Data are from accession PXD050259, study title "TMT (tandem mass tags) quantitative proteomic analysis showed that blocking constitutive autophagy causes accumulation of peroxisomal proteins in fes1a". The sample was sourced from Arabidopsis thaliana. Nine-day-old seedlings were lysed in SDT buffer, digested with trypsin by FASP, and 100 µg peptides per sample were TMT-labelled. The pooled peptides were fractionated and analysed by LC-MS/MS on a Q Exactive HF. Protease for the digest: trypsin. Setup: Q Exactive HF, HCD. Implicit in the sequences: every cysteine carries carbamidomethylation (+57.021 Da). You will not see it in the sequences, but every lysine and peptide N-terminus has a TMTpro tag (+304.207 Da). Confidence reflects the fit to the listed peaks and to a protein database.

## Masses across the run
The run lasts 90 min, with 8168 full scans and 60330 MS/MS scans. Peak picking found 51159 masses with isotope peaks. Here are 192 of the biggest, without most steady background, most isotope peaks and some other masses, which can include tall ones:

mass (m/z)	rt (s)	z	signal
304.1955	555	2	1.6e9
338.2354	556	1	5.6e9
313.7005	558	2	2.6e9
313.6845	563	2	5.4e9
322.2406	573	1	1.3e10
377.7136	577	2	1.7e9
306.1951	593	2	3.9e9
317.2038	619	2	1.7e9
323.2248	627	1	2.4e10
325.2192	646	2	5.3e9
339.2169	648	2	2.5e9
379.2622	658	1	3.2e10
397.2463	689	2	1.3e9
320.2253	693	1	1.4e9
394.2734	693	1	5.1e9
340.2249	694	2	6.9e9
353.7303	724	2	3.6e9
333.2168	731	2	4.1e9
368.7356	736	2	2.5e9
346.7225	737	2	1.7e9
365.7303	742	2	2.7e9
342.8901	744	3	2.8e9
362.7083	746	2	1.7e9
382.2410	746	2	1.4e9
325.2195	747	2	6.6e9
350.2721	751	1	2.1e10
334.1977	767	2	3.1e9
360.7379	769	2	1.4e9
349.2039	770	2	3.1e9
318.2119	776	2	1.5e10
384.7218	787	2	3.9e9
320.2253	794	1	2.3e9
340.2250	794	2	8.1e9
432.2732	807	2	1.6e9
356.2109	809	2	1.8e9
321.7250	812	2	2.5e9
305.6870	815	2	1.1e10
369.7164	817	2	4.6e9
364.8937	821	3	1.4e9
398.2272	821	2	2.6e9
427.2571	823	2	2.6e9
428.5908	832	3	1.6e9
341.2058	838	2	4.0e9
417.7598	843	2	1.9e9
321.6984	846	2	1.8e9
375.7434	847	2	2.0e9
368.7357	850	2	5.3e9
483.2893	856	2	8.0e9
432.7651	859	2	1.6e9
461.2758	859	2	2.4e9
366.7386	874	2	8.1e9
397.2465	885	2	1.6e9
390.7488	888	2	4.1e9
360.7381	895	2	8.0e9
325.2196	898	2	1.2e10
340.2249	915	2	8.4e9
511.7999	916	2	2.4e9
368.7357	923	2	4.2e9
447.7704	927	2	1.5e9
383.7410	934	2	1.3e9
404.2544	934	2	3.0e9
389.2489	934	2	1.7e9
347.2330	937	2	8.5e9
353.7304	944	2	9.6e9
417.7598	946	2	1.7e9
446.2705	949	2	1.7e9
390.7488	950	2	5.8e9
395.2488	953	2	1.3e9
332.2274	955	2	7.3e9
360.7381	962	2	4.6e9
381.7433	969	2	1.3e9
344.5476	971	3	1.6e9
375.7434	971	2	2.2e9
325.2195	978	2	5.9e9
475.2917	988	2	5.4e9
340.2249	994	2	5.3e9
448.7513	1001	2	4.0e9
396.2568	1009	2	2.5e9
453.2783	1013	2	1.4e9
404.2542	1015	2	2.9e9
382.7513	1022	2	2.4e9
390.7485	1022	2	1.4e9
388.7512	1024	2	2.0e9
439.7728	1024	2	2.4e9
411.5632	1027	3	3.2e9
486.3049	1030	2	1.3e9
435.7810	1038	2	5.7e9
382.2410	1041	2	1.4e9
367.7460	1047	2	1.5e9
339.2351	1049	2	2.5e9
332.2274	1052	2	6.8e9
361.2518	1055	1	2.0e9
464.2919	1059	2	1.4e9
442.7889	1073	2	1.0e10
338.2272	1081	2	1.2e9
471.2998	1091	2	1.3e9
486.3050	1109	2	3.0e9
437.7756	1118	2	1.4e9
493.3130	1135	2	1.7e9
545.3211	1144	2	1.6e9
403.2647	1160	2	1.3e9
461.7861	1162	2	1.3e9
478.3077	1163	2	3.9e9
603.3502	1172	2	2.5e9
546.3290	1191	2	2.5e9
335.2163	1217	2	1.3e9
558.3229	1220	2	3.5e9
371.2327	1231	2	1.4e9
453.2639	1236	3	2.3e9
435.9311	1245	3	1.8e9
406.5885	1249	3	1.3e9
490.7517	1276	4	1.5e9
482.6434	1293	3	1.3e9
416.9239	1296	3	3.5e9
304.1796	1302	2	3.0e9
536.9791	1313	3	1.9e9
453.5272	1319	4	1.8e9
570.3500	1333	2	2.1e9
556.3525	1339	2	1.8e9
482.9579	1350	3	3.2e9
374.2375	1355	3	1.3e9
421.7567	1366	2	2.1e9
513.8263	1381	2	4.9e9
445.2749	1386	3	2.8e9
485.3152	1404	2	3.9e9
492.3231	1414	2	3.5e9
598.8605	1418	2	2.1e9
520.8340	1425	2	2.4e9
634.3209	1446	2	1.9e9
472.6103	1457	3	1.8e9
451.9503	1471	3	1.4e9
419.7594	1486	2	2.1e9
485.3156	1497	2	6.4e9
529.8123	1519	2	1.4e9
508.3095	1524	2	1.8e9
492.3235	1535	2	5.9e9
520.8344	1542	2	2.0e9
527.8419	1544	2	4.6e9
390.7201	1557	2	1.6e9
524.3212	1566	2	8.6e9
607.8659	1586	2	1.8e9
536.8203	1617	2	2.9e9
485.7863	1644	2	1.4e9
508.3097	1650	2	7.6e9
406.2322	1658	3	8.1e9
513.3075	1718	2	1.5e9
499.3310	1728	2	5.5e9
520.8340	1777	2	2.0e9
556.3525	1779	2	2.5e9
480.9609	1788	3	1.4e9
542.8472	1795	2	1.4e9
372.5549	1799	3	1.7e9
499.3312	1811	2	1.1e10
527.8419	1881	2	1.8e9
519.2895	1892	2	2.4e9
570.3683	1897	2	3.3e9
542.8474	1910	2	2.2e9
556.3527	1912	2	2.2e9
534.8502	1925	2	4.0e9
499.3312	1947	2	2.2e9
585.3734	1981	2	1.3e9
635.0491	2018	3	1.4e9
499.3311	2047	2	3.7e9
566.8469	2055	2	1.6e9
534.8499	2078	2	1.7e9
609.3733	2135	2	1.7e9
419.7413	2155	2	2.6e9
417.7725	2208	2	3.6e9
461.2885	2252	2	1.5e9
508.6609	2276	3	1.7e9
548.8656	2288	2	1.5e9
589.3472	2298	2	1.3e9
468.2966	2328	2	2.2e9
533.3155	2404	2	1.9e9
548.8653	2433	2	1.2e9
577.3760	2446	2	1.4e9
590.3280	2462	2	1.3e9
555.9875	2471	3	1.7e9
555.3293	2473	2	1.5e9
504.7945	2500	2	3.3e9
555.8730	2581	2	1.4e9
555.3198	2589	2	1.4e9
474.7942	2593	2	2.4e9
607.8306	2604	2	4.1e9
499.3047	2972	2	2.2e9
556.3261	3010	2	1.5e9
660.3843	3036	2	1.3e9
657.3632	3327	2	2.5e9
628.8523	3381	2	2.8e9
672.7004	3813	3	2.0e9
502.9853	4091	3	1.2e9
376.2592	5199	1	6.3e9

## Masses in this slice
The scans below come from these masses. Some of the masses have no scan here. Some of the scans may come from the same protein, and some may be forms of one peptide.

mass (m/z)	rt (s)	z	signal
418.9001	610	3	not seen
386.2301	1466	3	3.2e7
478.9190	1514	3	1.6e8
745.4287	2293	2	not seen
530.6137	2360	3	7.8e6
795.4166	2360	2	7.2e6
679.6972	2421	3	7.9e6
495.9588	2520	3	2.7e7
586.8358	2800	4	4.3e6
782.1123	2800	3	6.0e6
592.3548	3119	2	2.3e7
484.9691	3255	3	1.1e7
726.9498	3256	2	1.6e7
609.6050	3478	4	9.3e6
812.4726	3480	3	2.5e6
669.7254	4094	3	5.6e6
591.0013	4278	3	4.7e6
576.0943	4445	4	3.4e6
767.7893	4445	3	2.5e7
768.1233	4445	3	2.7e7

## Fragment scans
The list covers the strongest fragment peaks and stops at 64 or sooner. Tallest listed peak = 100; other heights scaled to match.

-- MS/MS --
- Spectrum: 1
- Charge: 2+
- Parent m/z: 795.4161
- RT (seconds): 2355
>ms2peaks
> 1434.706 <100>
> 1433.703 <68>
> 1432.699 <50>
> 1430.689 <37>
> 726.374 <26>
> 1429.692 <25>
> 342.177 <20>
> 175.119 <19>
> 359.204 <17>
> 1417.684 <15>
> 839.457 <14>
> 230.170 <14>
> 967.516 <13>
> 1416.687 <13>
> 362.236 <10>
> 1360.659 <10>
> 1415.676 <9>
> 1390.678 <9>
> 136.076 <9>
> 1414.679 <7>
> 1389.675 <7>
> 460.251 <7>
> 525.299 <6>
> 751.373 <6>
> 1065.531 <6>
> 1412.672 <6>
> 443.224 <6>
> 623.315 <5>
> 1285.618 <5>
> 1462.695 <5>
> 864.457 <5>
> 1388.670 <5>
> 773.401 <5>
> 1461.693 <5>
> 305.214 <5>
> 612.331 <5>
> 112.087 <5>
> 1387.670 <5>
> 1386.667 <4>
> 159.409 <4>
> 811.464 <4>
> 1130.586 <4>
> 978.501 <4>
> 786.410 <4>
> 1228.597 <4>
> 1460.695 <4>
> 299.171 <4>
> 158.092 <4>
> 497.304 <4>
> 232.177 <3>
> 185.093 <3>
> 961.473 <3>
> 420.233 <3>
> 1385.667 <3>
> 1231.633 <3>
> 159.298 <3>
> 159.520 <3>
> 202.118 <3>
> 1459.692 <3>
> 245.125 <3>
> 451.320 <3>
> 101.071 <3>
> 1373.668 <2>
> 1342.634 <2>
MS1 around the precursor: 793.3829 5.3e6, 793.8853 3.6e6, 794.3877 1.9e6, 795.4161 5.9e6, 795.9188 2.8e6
Marked peaks:
y1 +R 175.119
y3 +PS 359.204
y4 +T 460.251
y5 +Y 623.315
y6 +Q 751.373
y7 +I 864.457
y8 +N 978.501
y9 +S 1065.531
y10 +Y 1228.597
b1 +G 362.236
b2 +Y 525.299
b3 +S 612.331
b4 +N 726.374
b5 +I 839.457
b6 +Q 967.516
b7 +Y 1130.586
b8 +T 1231.633
y1-NH3 158.092
y2-NH3 245.125
y3-NH3 342.177
y4-NH3 443.224
y8-NH3 961.473
a2 497.304
a5 811.464
precursor-H2O 2+ 786.410
imm. Q 101.071
imm. R-NH3 112.087
imm. Y 136.076
intact tag 305.214
Putative peptide: GYSNIQYTPSR 99%
Source protein: Acetyl-CoA carboxylase 1 (ACC1, Q38970)

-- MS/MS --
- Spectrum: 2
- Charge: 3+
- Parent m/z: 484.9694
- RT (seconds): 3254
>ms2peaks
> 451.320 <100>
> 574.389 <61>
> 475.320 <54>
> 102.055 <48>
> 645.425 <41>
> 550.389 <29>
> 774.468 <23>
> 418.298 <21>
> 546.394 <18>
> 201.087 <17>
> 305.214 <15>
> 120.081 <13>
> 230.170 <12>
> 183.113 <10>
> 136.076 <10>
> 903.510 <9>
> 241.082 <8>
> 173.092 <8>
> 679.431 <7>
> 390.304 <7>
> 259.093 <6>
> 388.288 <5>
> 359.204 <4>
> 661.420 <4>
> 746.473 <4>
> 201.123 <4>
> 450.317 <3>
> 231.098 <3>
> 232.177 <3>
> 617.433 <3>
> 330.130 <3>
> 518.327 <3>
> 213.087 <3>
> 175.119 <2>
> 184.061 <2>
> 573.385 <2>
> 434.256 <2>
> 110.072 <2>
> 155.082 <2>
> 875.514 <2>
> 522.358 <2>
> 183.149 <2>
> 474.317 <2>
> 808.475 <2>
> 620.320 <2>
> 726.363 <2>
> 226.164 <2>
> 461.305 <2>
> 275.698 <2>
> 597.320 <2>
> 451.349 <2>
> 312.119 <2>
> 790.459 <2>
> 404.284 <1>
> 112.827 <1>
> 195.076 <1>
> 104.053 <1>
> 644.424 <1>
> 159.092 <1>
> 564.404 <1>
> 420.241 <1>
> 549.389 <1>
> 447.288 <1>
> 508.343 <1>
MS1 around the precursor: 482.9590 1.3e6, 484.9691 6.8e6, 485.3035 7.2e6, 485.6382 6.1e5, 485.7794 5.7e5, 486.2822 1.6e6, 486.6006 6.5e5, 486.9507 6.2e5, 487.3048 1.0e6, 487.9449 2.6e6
Marked peaks:
y1 +K 451.320
y1 2+ 226.164
y2 +V 550.389
y2 2+ 275.698
y3 +E 679.431
y4 +E 808.475
b1 +L 418.298
b2 +G 475.320
b3 +V 574.389
b4 +A 645.425
b5 +E 774.468
b6 +E 903.510
y3-H2O 661.420
y4-H2O 790.459
a1 390.304
a3 546.394
a4 617.433
a5 746.473
a6 875.514
AE-CO internal 173.092
AE internal 201.087
EE-CO internal 231.098
EE-H2O internal 241.082
EE internal 259.093
AEE-H2O internal 312.119
AEE internal 330.130
imm. E 102.055
intact tag 305.214
Putative peptide: LGVAEEVK 99%
Source protein: Acetyl-CoA carboxylase 1 (ACC1, Q38970) (or a close relative)

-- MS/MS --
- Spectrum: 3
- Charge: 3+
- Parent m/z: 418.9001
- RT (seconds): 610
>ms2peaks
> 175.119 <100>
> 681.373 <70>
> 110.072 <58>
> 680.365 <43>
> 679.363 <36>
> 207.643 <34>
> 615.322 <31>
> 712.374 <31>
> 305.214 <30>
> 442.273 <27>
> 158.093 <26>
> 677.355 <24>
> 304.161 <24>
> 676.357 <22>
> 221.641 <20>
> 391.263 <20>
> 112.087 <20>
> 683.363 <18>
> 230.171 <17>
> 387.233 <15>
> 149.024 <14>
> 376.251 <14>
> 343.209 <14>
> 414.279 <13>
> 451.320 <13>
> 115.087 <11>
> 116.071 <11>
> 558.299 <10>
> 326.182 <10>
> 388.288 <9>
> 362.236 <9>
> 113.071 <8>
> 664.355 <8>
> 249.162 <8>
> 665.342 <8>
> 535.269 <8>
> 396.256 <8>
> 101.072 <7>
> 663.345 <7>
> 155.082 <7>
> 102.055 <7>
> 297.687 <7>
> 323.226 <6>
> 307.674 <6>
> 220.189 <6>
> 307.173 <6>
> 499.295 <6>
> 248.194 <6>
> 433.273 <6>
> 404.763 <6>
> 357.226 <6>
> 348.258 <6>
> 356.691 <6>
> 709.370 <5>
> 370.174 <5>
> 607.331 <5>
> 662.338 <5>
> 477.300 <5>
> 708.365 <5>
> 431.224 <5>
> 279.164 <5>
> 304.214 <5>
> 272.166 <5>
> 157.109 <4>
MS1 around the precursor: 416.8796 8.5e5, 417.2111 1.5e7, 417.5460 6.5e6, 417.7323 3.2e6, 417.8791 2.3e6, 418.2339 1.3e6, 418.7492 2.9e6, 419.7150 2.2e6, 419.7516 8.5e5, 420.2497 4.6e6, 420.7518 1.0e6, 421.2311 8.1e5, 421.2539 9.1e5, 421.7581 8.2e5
Marked peaks:
y1 +R 175.119
y3 +PA 343.209
y5 +SQ 558.299
y6 +G 615.322
y7 +P 712.374
y7 2+ 356.691
b1 +H 442.273
b1 2+ 221.641
b2 2+ +T 272.166
y1-H2O 157.109
y1-NH3 158.093
y3-NH3 326.182
a1 414.279
PGSQ internal 370.174
imm. Q 101.072
imm. H 110.072
imm. R-NH3 112.087
intact tag 305.214
Putative peptide: HTPGSQPAR 99%
Source protein: Methyltransferase-like protein 2 (At1g19340, Q8LFA9)

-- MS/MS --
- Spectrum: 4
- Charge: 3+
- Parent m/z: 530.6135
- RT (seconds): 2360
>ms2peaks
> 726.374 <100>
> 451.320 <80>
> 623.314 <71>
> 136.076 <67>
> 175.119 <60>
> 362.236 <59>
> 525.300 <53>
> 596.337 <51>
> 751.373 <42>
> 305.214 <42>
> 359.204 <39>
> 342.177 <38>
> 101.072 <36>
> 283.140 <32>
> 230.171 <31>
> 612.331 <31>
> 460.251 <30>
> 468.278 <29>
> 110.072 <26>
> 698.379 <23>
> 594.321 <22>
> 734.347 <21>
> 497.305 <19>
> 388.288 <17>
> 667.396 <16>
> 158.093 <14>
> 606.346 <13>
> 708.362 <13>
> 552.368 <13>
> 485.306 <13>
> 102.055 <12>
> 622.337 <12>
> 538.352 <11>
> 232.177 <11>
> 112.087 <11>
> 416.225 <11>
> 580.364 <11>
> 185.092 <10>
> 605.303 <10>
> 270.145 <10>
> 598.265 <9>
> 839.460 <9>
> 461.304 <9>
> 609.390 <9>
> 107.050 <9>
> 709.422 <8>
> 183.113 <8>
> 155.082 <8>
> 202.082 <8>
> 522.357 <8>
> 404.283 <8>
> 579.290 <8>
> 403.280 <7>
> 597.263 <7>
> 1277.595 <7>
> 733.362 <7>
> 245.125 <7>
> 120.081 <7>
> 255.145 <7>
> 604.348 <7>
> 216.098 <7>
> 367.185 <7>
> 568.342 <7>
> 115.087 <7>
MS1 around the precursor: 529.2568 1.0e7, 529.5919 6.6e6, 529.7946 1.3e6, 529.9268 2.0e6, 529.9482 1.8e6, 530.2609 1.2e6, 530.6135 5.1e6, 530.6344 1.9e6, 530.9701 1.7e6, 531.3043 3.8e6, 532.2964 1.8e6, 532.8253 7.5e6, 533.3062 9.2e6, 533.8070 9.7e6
Same neutral mass as scan 1, at another charge and at about the same time. The peaks in common include that scan's b3, b4, b5, y1, y3, y4, y5 and y6.
Marked peaks:
y1 +R 175.119
y3 +PS 359.204
y4 +T 460.251
y5 +Y 623.314
y6 +Q 751.373
b1 +G 362.236
b2 +Y 525.300
b3 +S 612.331
b4 +N 726.374
b5 +I 839.460
y1-NH3 158.093
y2-NH3 245.125
y3-NH3 342.177
y5-H2O 605.303
y6-H2O 733.362
y6-NH3 734.347
y6-H2O 2+ 367.185
b3-H2O 594.321
b4-H2O 708.362
a2 497.305
a4 698.379
PS internal 185.092
SN internal 202.082
imm. Q 101.072
imm. R-NH3 112.087
imm. Y 136.076
intact tag 305.214
Putative peptide: GYSNIQYTPSR 99%
Source protein: Acetyl-CoA carboxylase 1 (ACC1, Q38970)

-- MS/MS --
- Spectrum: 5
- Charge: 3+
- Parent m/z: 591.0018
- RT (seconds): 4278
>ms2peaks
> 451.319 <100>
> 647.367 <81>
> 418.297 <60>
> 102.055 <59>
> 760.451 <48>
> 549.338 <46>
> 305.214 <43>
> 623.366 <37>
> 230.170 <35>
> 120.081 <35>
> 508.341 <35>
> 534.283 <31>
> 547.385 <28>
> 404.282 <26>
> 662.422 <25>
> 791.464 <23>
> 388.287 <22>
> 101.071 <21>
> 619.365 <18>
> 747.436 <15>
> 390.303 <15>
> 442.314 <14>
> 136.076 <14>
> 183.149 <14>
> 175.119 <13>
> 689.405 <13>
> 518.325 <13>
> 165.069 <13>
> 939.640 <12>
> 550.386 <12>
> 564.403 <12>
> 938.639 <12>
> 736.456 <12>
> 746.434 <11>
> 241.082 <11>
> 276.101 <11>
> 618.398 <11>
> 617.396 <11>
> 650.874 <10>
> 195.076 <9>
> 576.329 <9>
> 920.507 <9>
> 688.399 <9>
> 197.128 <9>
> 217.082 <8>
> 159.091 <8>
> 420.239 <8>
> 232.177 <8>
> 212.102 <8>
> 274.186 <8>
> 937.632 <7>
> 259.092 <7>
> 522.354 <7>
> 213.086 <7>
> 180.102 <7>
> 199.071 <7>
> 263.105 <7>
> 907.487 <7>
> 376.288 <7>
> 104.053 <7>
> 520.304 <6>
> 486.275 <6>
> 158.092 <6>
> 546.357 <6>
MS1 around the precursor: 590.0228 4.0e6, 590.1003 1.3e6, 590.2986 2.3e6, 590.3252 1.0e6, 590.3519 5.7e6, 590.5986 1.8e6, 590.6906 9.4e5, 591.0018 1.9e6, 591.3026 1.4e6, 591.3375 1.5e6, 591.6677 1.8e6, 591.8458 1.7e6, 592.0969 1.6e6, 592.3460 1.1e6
Marked peaks:
y1 +K 451.319
y2 +G 508.341
y3 +D 623.366
y4 +L 736.456
y8 2+ 619.365
b1 +D 420.239
b3 +GG 534.283
b4 +L 647.367
b5 +L 760.451
b6 +M(ox) 907.487
imm. Q 101.071
imm. M 104.053
intact tag 305.214
Putative peptide: DGGLLM(ox)QLDGK 99%
Source protein: Acetyl-CoA carboxylase 1 (ACC1, Q38970) (or a close relative)

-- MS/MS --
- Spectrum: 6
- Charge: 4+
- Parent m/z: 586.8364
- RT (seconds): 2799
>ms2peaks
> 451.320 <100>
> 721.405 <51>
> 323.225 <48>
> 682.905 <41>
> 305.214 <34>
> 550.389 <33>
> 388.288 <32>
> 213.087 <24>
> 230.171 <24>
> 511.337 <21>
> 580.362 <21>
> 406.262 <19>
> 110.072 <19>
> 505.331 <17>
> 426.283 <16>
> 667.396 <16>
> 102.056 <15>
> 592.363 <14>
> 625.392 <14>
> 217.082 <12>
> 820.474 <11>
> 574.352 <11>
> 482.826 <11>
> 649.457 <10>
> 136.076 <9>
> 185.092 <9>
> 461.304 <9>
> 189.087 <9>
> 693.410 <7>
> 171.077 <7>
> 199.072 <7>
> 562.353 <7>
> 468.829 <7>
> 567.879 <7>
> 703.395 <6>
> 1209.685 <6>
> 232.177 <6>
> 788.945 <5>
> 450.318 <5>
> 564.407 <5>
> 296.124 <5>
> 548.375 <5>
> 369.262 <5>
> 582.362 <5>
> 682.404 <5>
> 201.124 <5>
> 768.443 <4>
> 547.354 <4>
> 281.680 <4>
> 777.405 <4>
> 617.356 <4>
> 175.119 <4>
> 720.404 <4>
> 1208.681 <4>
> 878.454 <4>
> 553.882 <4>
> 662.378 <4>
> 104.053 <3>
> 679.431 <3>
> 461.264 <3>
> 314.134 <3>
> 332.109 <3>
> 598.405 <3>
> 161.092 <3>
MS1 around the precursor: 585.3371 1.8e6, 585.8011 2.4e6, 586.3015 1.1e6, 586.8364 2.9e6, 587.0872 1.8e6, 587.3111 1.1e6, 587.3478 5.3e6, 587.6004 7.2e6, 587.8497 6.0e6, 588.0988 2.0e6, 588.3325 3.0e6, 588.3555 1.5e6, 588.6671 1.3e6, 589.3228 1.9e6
Marked peaks:
y1 +K 451.320
y2 +E 580.362
y3 +S 667.396
y4 +T 768.443
b1 2+ +K 369.262
b2 2+ +N 426.283
b3 2+ +I 482.826
b4 2+ +G 511.337
b5 2+ +L 567.879
b6 2+ +D 625.392
b7 2+ +D 682.905
b9 2+ +PD 788.945
y2-H2O 562.353
y2-H2O 2+ 281.680
PDT-H2O internal 296.124
PDT internal 314.134
imm. E 102.056
intact tag 305.214
Putative peptide: KNIGLDDPDTSEK 99%
Source protein: Acetyl-CoA carboxylase 1 (ACC1, Q38970)
Looks chimeric with: TVSEVTDDNKVVK (4+, m/z 587.35): b2 505.331, y2 550.389, b3 592.363, y3 649.457, b4 721.405, b5 820.474

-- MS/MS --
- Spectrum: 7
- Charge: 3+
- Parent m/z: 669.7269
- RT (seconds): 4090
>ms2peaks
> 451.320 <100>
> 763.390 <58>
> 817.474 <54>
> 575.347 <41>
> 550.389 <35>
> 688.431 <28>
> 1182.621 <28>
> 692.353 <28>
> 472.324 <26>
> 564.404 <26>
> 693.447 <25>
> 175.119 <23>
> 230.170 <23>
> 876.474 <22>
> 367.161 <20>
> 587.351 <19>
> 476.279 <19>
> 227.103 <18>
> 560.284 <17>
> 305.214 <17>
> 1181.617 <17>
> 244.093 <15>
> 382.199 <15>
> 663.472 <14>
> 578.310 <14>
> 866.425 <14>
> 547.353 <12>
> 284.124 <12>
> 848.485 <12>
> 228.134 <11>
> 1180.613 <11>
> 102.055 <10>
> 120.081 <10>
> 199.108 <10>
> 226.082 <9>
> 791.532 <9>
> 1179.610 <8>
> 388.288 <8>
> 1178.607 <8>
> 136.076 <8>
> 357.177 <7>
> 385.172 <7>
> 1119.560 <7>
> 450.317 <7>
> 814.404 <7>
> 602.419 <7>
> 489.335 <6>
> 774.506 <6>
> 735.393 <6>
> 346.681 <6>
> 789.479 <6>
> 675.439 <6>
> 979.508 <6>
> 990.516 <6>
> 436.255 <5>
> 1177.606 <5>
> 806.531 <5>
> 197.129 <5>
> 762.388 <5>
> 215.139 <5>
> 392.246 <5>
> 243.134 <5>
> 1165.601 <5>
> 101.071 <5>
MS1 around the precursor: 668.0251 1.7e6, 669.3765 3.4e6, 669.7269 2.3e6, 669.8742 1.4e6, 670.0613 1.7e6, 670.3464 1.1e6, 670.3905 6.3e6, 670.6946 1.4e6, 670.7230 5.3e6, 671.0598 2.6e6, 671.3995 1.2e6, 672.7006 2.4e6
Marked peaks:
y1 +K 451.320
y2 +I 564.404
y3 +E 693.447
y4 +I 806.531
b2 +GN 476.279
b3 +V 575.347
b4 +L 688.431
b5 +E 817.474
y3-H2O 675.439
a3 547.353
a5 789.479
PEG internal 284.124
PEGT internal 385.172
imm. E 102.055
intact tag 305.214
Putative peptide: GNVLEPEGTIEIK 99%
Source protein: Acetyl-CoA carboxylase 1 (ACC1, Q38970)
Looks chimeric with: MTVDDLIAR (2+, m/z 669.38): y1 175.119, y4 472.324, y5 587.351, b5 866.425, b6 979.508

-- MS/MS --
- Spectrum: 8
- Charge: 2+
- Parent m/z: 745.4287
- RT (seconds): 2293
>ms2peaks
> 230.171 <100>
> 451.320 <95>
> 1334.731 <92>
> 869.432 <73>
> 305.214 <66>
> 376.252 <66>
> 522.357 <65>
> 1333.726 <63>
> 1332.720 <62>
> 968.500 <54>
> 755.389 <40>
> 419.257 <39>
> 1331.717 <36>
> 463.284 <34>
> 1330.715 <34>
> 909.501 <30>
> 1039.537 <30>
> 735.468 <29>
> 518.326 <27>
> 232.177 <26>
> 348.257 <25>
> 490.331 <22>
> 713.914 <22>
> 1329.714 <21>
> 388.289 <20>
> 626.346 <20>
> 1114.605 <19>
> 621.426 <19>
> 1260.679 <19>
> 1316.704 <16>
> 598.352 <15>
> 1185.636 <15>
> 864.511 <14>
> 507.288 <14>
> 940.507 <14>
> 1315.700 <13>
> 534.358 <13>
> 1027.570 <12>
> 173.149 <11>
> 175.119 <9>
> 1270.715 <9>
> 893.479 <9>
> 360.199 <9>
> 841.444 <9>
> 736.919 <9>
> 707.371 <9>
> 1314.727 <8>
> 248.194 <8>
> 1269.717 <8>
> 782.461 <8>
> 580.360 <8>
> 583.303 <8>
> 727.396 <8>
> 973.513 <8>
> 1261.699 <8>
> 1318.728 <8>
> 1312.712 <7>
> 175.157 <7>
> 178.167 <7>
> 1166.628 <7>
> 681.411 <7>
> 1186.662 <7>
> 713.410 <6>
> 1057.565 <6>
Marked peaks:
y1 +K 451.320
y2 +A 522.357
y3 +V 621.426
y4 +N 735.468
y5 +E 864.511
y6 +Y 1027.570
y7 +S 1114.605
b1 +A 376.252
b2 +S 463.284
b3 +Y 626.346
b4 +E 755.389
b5 +N 869.432
b6 +V 968.500
b7 +A 1039.537
a1 348.257
a3 598.352
a4 727.396
a6 940.507
precursor-NH3 2+ 736.919
intact tag 305.214
Putative peptide: ASYENVAK 99%
Source protein: Rac-like GTP-binding protein ARAC5 (ARAC5, Q38937)

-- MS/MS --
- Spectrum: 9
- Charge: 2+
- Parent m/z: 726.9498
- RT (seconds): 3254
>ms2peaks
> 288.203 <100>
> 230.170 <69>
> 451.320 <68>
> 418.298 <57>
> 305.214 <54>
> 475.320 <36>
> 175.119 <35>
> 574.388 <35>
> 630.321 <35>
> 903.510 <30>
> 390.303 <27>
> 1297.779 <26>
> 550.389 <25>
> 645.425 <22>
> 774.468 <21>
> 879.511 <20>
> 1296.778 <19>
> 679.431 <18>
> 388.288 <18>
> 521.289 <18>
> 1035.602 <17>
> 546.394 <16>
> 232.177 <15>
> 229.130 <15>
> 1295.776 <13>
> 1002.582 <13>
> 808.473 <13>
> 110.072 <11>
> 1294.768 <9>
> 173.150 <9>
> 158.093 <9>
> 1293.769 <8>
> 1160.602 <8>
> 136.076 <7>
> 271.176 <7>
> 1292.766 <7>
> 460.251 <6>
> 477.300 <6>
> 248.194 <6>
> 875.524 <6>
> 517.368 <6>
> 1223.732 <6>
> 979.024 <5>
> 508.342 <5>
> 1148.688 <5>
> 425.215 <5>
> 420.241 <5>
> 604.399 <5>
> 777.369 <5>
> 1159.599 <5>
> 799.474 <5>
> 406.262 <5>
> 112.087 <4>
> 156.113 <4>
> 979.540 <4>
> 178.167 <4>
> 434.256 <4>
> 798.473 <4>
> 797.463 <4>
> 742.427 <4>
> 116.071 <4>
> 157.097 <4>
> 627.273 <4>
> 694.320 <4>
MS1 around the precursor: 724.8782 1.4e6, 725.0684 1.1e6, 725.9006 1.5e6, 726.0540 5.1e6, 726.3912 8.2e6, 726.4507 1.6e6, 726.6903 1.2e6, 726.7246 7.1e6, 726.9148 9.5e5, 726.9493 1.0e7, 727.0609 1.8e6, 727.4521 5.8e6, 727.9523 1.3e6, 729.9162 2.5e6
The same neutral mass as scan 2, at another charge and at about the same time. Shared peaks include that scan's b3, b4, b5, b6, y1, y2, y3 and y4.
Marked peaks:
y1 +K 451.320
y2 +V 550.389
y3 +E 679.431
y4 +E 808.473
y5 +A 879.511
y7 +GV 1035.602
b1 +L 418.298
b2 +G 475.320
b3 +V 574.388
b4 +A 645.425
b5 +E 774.468
b6 +E 903.510
b7 +V 1002.582
a1 390.303
a3 546.394
GV internal 157.097
intact tag 305.214
Putative peptide: LGVAEEVK 99%
Source protein: Acetyl-CoA carboxylase 1 (ACC1, Q38970) (or a close relative)

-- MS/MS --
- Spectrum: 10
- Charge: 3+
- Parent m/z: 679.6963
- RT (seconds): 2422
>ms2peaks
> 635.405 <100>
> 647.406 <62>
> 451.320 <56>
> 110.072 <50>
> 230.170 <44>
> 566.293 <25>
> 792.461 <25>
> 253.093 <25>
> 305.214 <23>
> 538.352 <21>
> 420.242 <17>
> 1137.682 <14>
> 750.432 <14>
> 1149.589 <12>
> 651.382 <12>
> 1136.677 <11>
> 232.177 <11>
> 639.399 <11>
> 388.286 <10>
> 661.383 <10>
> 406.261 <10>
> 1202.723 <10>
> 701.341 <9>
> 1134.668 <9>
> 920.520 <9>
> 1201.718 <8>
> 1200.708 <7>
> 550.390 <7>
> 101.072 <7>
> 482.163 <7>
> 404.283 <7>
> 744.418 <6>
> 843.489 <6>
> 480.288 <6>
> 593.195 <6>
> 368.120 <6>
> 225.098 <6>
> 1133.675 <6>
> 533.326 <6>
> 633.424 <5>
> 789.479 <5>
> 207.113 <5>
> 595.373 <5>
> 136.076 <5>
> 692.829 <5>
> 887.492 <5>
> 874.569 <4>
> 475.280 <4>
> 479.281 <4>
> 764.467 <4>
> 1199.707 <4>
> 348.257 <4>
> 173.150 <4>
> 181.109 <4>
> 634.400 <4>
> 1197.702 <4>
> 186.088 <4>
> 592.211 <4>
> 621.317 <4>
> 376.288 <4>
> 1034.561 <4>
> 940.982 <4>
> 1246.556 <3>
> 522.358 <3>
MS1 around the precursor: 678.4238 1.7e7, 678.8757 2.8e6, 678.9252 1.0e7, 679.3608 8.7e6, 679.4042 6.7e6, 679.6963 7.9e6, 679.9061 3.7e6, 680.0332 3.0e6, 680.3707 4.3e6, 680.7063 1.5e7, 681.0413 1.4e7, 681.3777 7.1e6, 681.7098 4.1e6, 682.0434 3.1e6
Marked peaks:
y1 +K 451.320
y2 +S 538.352
y3 +P 635.405
y4 +D 750.432
y5 +H 887.492
b1 +T 406.261
b2 +C 566.293
b4 +LL 792.461
b5 +Q 920.520
b6 +N 1034.561
b7 +D 1149.589
b9 2+ +HD 701.341
b9-NH3 2+ 692.829
a3 651.382
a4 764.467
DH-CO internal 225.098
DH internal 253.093
DHD internal 368.120
NDHD internal 482.163
imm. Q 101.072
imm. H 110.072
intact tag 305.214
Putative peptide: TCLLQNDHDPSK selected as M+1 99%
Source protein: Acetyl-CoA carboxylase 1 (ACC1, Q38970) (or a close relative)

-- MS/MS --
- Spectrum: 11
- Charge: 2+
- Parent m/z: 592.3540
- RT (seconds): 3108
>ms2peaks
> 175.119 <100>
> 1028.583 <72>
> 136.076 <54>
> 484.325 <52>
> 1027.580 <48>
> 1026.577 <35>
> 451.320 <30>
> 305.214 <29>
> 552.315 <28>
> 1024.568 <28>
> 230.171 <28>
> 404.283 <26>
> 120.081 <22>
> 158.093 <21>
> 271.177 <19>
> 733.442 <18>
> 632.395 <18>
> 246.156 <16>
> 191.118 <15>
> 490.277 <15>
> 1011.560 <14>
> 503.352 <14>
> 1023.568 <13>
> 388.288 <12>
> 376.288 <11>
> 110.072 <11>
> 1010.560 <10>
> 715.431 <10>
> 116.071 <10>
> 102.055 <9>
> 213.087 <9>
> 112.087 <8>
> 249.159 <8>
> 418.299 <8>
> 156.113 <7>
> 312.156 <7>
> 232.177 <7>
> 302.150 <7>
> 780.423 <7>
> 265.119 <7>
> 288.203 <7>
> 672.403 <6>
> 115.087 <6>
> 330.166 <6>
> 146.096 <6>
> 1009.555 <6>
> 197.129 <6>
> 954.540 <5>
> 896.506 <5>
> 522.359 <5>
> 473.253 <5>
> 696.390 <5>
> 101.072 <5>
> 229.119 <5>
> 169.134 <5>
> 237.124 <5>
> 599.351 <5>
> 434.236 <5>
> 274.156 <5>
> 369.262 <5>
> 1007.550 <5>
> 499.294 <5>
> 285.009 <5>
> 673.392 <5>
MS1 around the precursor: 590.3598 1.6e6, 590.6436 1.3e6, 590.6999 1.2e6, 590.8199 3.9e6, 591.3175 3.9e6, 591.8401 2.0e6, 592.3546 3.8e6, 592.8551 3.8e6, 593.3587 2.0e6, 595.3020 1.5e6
Marked peaks:
y1 +R 175.119
y2 +I 288.203
y4 +TY 552.315
y6 +VE 780.423
b1 +V 404.283
b2 +V 503.352
b3 +E 632.395
b4 +T 733.442
b5 +Y 896.506
y1-NH3 158.093
y2-NH3 271.177
y3-NH3 434.236
b4-H2O 715.431
a1 376.288
VET-H2O internal 312.156
VET internal 330.166
imm. E 102.055
imm. R-NH3 112.087
imm. Y 136.076
intact tag 305.214
Putative peptide: VVETYIR 99%
Source protein: Acetyl-CoA carboxylase 1 (ACC1, Q38970)

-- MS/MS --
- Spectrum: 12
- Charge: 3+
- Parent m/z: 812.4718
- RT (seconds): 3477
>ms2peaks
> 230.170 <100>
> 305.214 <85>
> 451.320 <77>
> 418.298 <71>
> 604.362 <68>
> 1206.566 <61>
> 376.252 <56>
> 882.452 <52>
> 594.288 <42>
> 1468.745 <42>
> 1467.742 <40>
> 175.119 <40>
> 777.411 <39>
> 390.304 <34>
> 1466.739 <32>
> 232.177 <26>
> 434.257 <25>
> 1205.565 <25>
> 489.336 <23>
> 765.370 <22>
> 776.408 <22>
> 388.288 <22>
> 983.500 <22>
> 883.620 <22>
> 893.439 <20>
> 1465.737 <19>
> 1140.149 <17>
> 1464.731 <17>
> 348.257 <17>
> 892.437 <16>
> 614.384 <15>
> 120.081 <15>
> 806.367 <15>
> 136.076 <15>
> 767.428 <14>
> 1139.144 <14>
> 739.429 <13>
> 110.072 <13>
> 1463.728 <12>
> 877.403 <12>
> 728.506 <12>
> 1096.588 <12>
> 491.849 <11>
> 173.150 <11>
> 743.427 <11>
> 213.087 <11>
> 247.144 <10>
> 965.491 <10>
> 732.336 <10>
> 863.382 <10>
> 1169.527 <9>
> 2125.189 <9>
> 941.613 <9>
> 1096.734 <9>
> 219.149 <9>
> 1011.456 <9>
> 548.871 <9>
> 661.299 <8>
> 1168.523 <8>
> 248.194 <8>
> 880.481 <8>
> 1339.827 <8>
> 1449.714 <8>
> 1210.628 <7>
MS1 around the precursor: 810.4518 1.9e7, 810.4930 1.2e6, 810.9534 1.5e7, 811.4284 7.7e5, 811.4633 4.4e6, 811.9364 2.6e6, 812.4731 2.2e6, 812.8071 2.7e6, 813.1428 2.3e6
Marked peaks:
y1 +K 451.320
y2 +K 883.620
y3 2+ +V 491.849
y4 +N 1096.734
y4 2+ 548.871
y6 +NE 1339.827
b1 +A 376.252
b2 +L 489.336
b3 +D 604.362
b4 +Y 767.428
b5 +D 882.452
b6 +T 983.500
b7 +L 1096.588
b8 +N 1210.628
b6-H2O 965.491
a1 348.257
a4 739.429
imm. Y 136.076
intact tag 305.214
Putative peptide: ALDYDTLNENVKK 99%
Source protein: Glutamate--glyoxylate aminotransferase 1 (GGAT1, Q9LR30)

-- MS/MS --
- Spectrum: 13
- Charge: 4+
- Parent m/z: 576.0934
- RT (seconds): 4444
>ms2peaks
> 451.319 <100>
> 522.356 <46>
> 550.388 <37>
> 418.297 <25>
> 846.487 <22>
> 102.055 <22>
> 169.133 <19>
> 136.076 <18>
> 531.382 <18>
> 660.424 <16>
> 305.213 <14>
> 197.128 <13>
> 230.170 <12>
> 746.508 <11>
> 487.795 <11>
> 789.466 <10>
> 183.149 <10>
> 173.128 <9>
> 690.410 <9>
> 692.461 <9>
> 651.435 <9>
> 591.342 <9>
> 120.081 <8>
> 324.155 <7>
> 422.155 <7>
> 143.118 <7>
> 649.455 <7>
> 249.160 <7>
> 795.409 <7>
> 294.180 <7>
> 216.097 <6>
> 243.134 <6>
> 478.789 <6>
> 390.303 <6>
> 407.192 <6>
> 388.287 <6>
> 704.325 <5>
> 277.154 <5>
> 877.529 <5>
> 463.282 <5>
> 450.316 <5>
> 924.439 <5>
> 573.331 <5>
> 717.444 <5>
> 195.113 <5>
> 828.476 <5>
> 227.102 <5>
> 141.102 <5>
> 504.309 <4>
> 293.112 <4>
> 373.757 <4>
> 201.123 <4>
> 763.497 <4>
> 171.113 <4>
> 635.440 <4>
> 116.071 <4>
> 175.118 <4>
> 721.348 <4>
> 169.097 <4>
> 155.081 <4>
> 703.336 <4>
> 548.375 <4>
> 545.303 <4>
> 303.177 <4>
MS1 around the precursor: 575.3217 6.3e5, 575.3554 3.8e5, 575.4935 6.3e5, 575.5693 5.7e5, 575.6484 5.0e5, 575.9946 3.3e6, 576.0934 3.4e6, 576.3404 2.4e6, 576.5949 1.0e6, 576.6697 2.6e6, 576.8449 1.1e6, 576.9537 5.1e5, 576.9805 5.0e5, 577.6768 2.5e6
Marked peaks:
y1 +K 451.319
y2 +V 550.388
y3 +T 651.435
y5 +PE 877.529
y6 2+ +P 487.795
b1 +I 418.297
b2 +I 531.382
b3 +E 660.424
b4 +E 789.466
b5 +G 846.487
y6-H2O 2+ 478.789
b5-H2O 828.476
a1 390.303
AP-CO internal 141.102
VA-CO internal 143.118
GP internal 155.081
AP internal 169.097
VA internal 171.113
TV-CO internal 173.128
PP internal 195.113
TV internal 201.123
PE internal 227.102
IE internal 243.134
PPE internal 324.155
imm. E 102.055
intact tag 305.213
Putative peptide: IIEEGPITVAPPETVK 99%
Source protein: Acetyl-CoA carboxylase 1 (ACC1, Q38970)
Looks chimeric with: QASVLESYLEQR (3+, m/z 576.31): y1 175.118, y2 303.177, b2 504.309, y4 545.303, b3 591.342, b4 690.410, y7 924.439

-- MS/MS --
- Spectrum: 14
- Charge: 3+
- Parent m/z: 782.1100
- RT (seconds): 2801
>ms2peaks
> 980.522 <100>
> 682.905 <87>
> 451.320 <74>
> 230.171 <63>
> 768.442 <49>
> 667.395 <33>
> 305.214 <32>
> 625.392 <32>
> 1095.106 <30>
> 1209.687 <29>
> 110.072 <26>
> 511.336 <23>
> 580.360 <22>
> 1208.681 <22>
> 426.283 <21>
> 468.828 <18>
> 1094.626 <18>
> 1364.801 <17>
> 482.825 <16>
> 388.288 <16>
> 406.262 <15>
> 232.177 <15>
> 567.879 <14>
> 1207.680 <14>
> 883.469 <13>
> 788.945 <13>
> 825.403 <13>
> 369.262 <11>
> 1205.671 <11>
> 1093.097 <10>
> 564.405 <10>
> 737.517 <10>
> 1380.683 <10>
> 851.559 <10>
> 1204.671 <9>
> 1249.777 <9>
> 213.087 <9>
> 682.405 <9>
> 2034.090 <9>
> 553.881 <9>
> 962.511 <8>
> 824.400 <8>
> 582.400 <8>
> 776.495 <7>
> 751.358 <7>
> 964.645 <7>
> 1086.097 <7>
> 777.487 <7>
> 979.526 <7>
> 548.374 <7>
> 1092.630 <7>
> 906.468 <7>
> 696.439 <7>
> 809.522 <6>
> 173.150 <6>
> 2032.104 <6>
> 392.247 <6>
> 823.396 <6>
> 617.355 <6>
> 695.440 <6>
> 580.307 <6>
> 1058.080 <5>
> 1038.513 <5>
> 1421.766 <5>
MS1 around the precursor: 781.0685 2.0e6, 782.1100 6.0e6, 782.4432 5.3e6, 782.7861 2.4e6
Same neutral mass as scan 6, in a different charge state and at about the same time. Shared peaks include scan 6's b5 2+, b6 2+, b7 2+, b9 2+, y1, y2, y3 and y4.
Marked peaks:
y1 +K 451.320
y2 +E 580.360
y3 +S 667.395
y4 +T 768.442
y5 +D 883.469
y6 +P 980.522
y10 1380.683
b1 +K 737.517
b1 2+ 369.262
b2 +N 851.559
b2 2+ 426.283
b3 +I 964.645
b3 2+ 482.825
b4 2+ +G 511.336
b5 2+ +L 567.879
b6 +D 1249.777
b6 2+ 625.392
b7 +D 1364.801
b7 2+ 682.905
b9 2+ +PD 788.945
y6-H2O 962.511
DP internal 213.087
intact tag 305.214
Putative peptide: KNIGLDDPDTSEK 99%
Source protein: Acetyl-CoA carboxylase 1 (ACC1, Q38970)

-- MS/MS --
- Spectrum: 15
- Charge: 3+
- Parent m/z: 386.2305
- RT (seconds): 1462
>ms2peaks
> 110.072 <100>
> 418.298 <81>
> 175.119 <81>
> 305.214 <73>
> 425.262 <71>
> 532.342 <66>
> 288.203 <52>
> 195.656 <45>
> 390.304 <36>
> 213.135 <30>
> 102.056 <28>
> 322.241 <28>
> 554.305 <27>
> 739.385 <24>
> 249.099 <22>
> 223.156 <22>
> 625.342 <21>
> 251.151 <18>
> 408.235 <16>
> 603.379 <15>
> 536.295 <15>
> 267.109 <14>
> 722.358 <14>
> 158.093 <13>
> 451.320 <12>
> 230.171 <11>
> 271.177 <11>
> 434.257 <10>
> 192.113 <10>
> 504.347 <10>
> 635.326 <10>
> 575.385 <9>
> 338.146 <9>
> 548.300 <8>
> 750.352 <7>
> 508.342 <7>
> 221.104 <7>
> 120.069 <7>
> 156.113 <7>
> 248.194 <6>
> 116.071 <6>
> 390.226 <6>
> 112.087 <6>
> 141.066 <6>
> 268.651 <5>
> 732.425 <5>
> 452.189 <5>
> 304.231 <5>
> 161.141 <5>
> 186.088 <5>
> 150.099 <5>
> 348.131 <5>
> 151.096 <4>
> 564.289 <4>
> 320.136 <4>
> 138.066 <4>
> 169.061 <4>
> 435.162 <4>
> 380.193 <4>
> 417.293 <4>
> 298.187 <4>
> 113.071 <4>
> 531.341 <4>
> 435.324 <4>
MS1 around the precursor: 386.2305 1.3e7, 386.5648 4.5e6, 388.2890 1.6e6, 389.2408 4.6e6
Marked peaks:
y1 +R 175.119
y2 +I 288.203
y3 +H 425.262
y3 2+ 213.135
y4 +E 554.305
y5 +A 625.342
y6 +N 739.385
b1 +I 418.298
b2 +N 532.342
b3 +A 603.379
b4 +E 732.425
y1-NH3 158.093
y2-NH3 271.177
y3-NH3 408.235
y4-H2O 536.295
y4-H2O 2+ 268.651
y6-NH3 722.358
a1 390.304
a2 504.347
a3 575.385
NA internal 186.088
HI-CO internal 223.156
EH-H2O internal 249.099
HI internal 251.151
EH internal 267.109
AEH-H2O internal 320.136
AEH internal 338.146
EHI internal 380.193
NAEH internal 452.189
imm. E 102.056
imm. H 110.072
imm. R-NH3 112.087
intact tag 305.214
Putative peptide: INAEHIR 99%
Source protein: Acetyl-CoA carboxylase 1 (ACC1, Q38970) (or a close relative)

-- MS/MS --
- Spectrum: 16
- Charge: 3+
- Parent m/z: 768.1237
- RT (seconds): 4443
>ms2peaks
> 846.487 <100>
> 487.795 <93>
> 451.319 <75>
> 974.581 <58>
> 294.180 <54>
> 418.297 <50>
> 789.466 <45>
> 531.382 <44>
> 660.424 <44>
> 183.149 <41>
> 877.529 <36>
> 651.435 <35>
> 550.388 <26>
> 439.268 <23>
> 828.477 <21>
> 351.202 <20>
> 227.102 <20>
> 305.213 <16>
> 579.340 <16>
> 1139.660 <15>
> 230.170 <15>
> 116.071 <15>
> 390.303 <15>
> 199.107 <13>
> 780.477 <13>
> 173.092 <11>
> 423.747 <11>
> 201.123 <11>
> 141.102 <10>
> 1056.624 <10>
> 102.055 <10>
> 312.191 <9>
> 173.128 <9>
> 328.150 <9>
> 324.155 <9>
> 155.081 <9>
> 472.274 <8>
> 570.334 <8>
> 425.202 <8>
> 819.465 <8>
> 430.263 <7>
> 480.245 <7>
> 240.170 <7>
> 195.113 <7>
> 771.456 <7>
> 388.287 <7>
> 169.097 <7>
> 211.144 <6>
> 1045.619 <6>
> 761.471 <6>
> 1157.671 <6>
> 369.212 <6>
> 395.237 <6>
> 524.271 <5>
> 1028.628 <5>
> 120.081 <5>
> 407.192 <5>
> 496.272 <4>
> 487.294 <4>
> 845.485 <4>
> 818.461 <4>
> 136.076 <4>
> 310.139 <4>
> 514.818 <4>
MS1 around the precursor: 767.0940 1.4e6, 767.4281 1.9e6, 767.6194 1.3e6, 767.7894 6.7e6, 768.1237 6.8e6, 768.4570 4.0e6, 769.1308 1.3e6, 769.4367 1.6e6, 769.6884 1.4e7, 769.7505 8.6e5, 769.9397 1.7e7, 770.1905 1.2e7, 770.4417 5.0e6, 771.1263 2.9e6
Marked peaks:
y1 +K 451.319
y2 +V 550.388
y3 +T 651.435
y4 +E 780.477
y5 +P 877.529
y5 2+ 439.268
y6 +P 974.581
y6 2+ 487.795
y7 +A 1045.619
b1 +I 418.297
b2 +I 531.382
b3 +E 660.424
b4 +E 789.466
b5 +G 846.487
b7 +PI 1056.624
b8 +T 1157.671
y5-H2O 2+ 430.263
b4-H2O 771.456
b5-H2O 828.477
b8-H2O 1139.660
a1 390.303
a4 761.471
a7 1028.628
AP-CO internal 141.102
GP internal 155.081
AP internal 169.097
TV-CO internal 173.128
PI-CO internal 183.149
PP internal 195.113
PE-CO internal 199.107
TV internal 201.123
PI internal 211.144
PE internal 227.102
PIT-H2O internal 294.180
PET-H2O internal 310.139
PIT internal 312.191
PPE internal 324.155
PET internal 328.150
GPIT internal 369.212
PPET internal 425.202
PPETV internal 524.271
imm. E 102.055
intact tag 305.213
Putative peptide: IIEEGPITVAPPETVK selected as M+1 99%
Source protein: Acetyl-CoA carboxylase 1 (ACC1, Q38970)

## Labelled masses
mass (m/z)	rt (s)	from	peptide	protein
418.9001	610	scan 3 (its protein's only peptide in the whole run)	HTPGSQPAR	At1g19340 (rests on one peptide)
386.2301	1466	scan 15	INAEHIR	ACC1 (or a close relative)
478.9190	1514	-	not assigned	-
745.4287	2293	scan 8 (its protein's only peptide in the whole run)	ASYENVAK	ARAC5 (rests on one peptide)
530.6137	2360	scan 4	GYSNIQYTPSR	ACC1
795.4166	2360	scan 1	GYSNIQYTPSR	ACC1
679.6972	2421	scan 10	TCLLQNDHDPSK selected as M+1	ACC1 (or a close relative)
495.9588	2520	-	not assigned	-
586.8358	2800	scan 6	KNIGLDDPDTSEK	ACC1
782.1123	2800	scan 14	KNIGLDDPDTSEK	ACC1
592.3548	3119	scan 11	VVETYIR	ACC1
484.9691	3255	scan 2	LGVAEEVK	ACC1 (or a close relative)
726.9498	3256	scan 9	LGVAEEVK	ACC1 (or a close relative)
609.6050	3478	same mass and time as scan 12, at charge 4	ALDYDTLNENVKK	GGAT1
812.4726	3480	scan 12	ALDYDTLNENVKK	GGAT1
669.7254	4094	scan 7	GNVLEPEGTIEIK	ACC1
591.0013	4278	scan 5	DGGLLM(ox)QLDGK	ACC1 (or a close relative)
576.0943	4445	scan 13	IIEEGPITVAPPETVK	ACC1
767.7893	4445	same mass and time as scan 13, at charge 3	IIEEGPITVAPPETVK	ACC1
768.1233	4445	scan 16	IIEEGPITVAPPETVK selected as M+1	ACC1

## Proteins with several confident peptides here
- Scans 1, 2, 4, 5, 6, 7, 9, 10, 11, 13, 14, 15 and 16: 9 peptides of Acetyl-CoA carboxylase 1 (ACC1, Q38970). These scans cover residues 83-89, 301-316, 636-646, 667-678, 1071-1077, 1112-1124, 1276-1286, 1642-1649 and 2029-2041 of its 2254 residues. 4 of the peptides could also come from a close relative.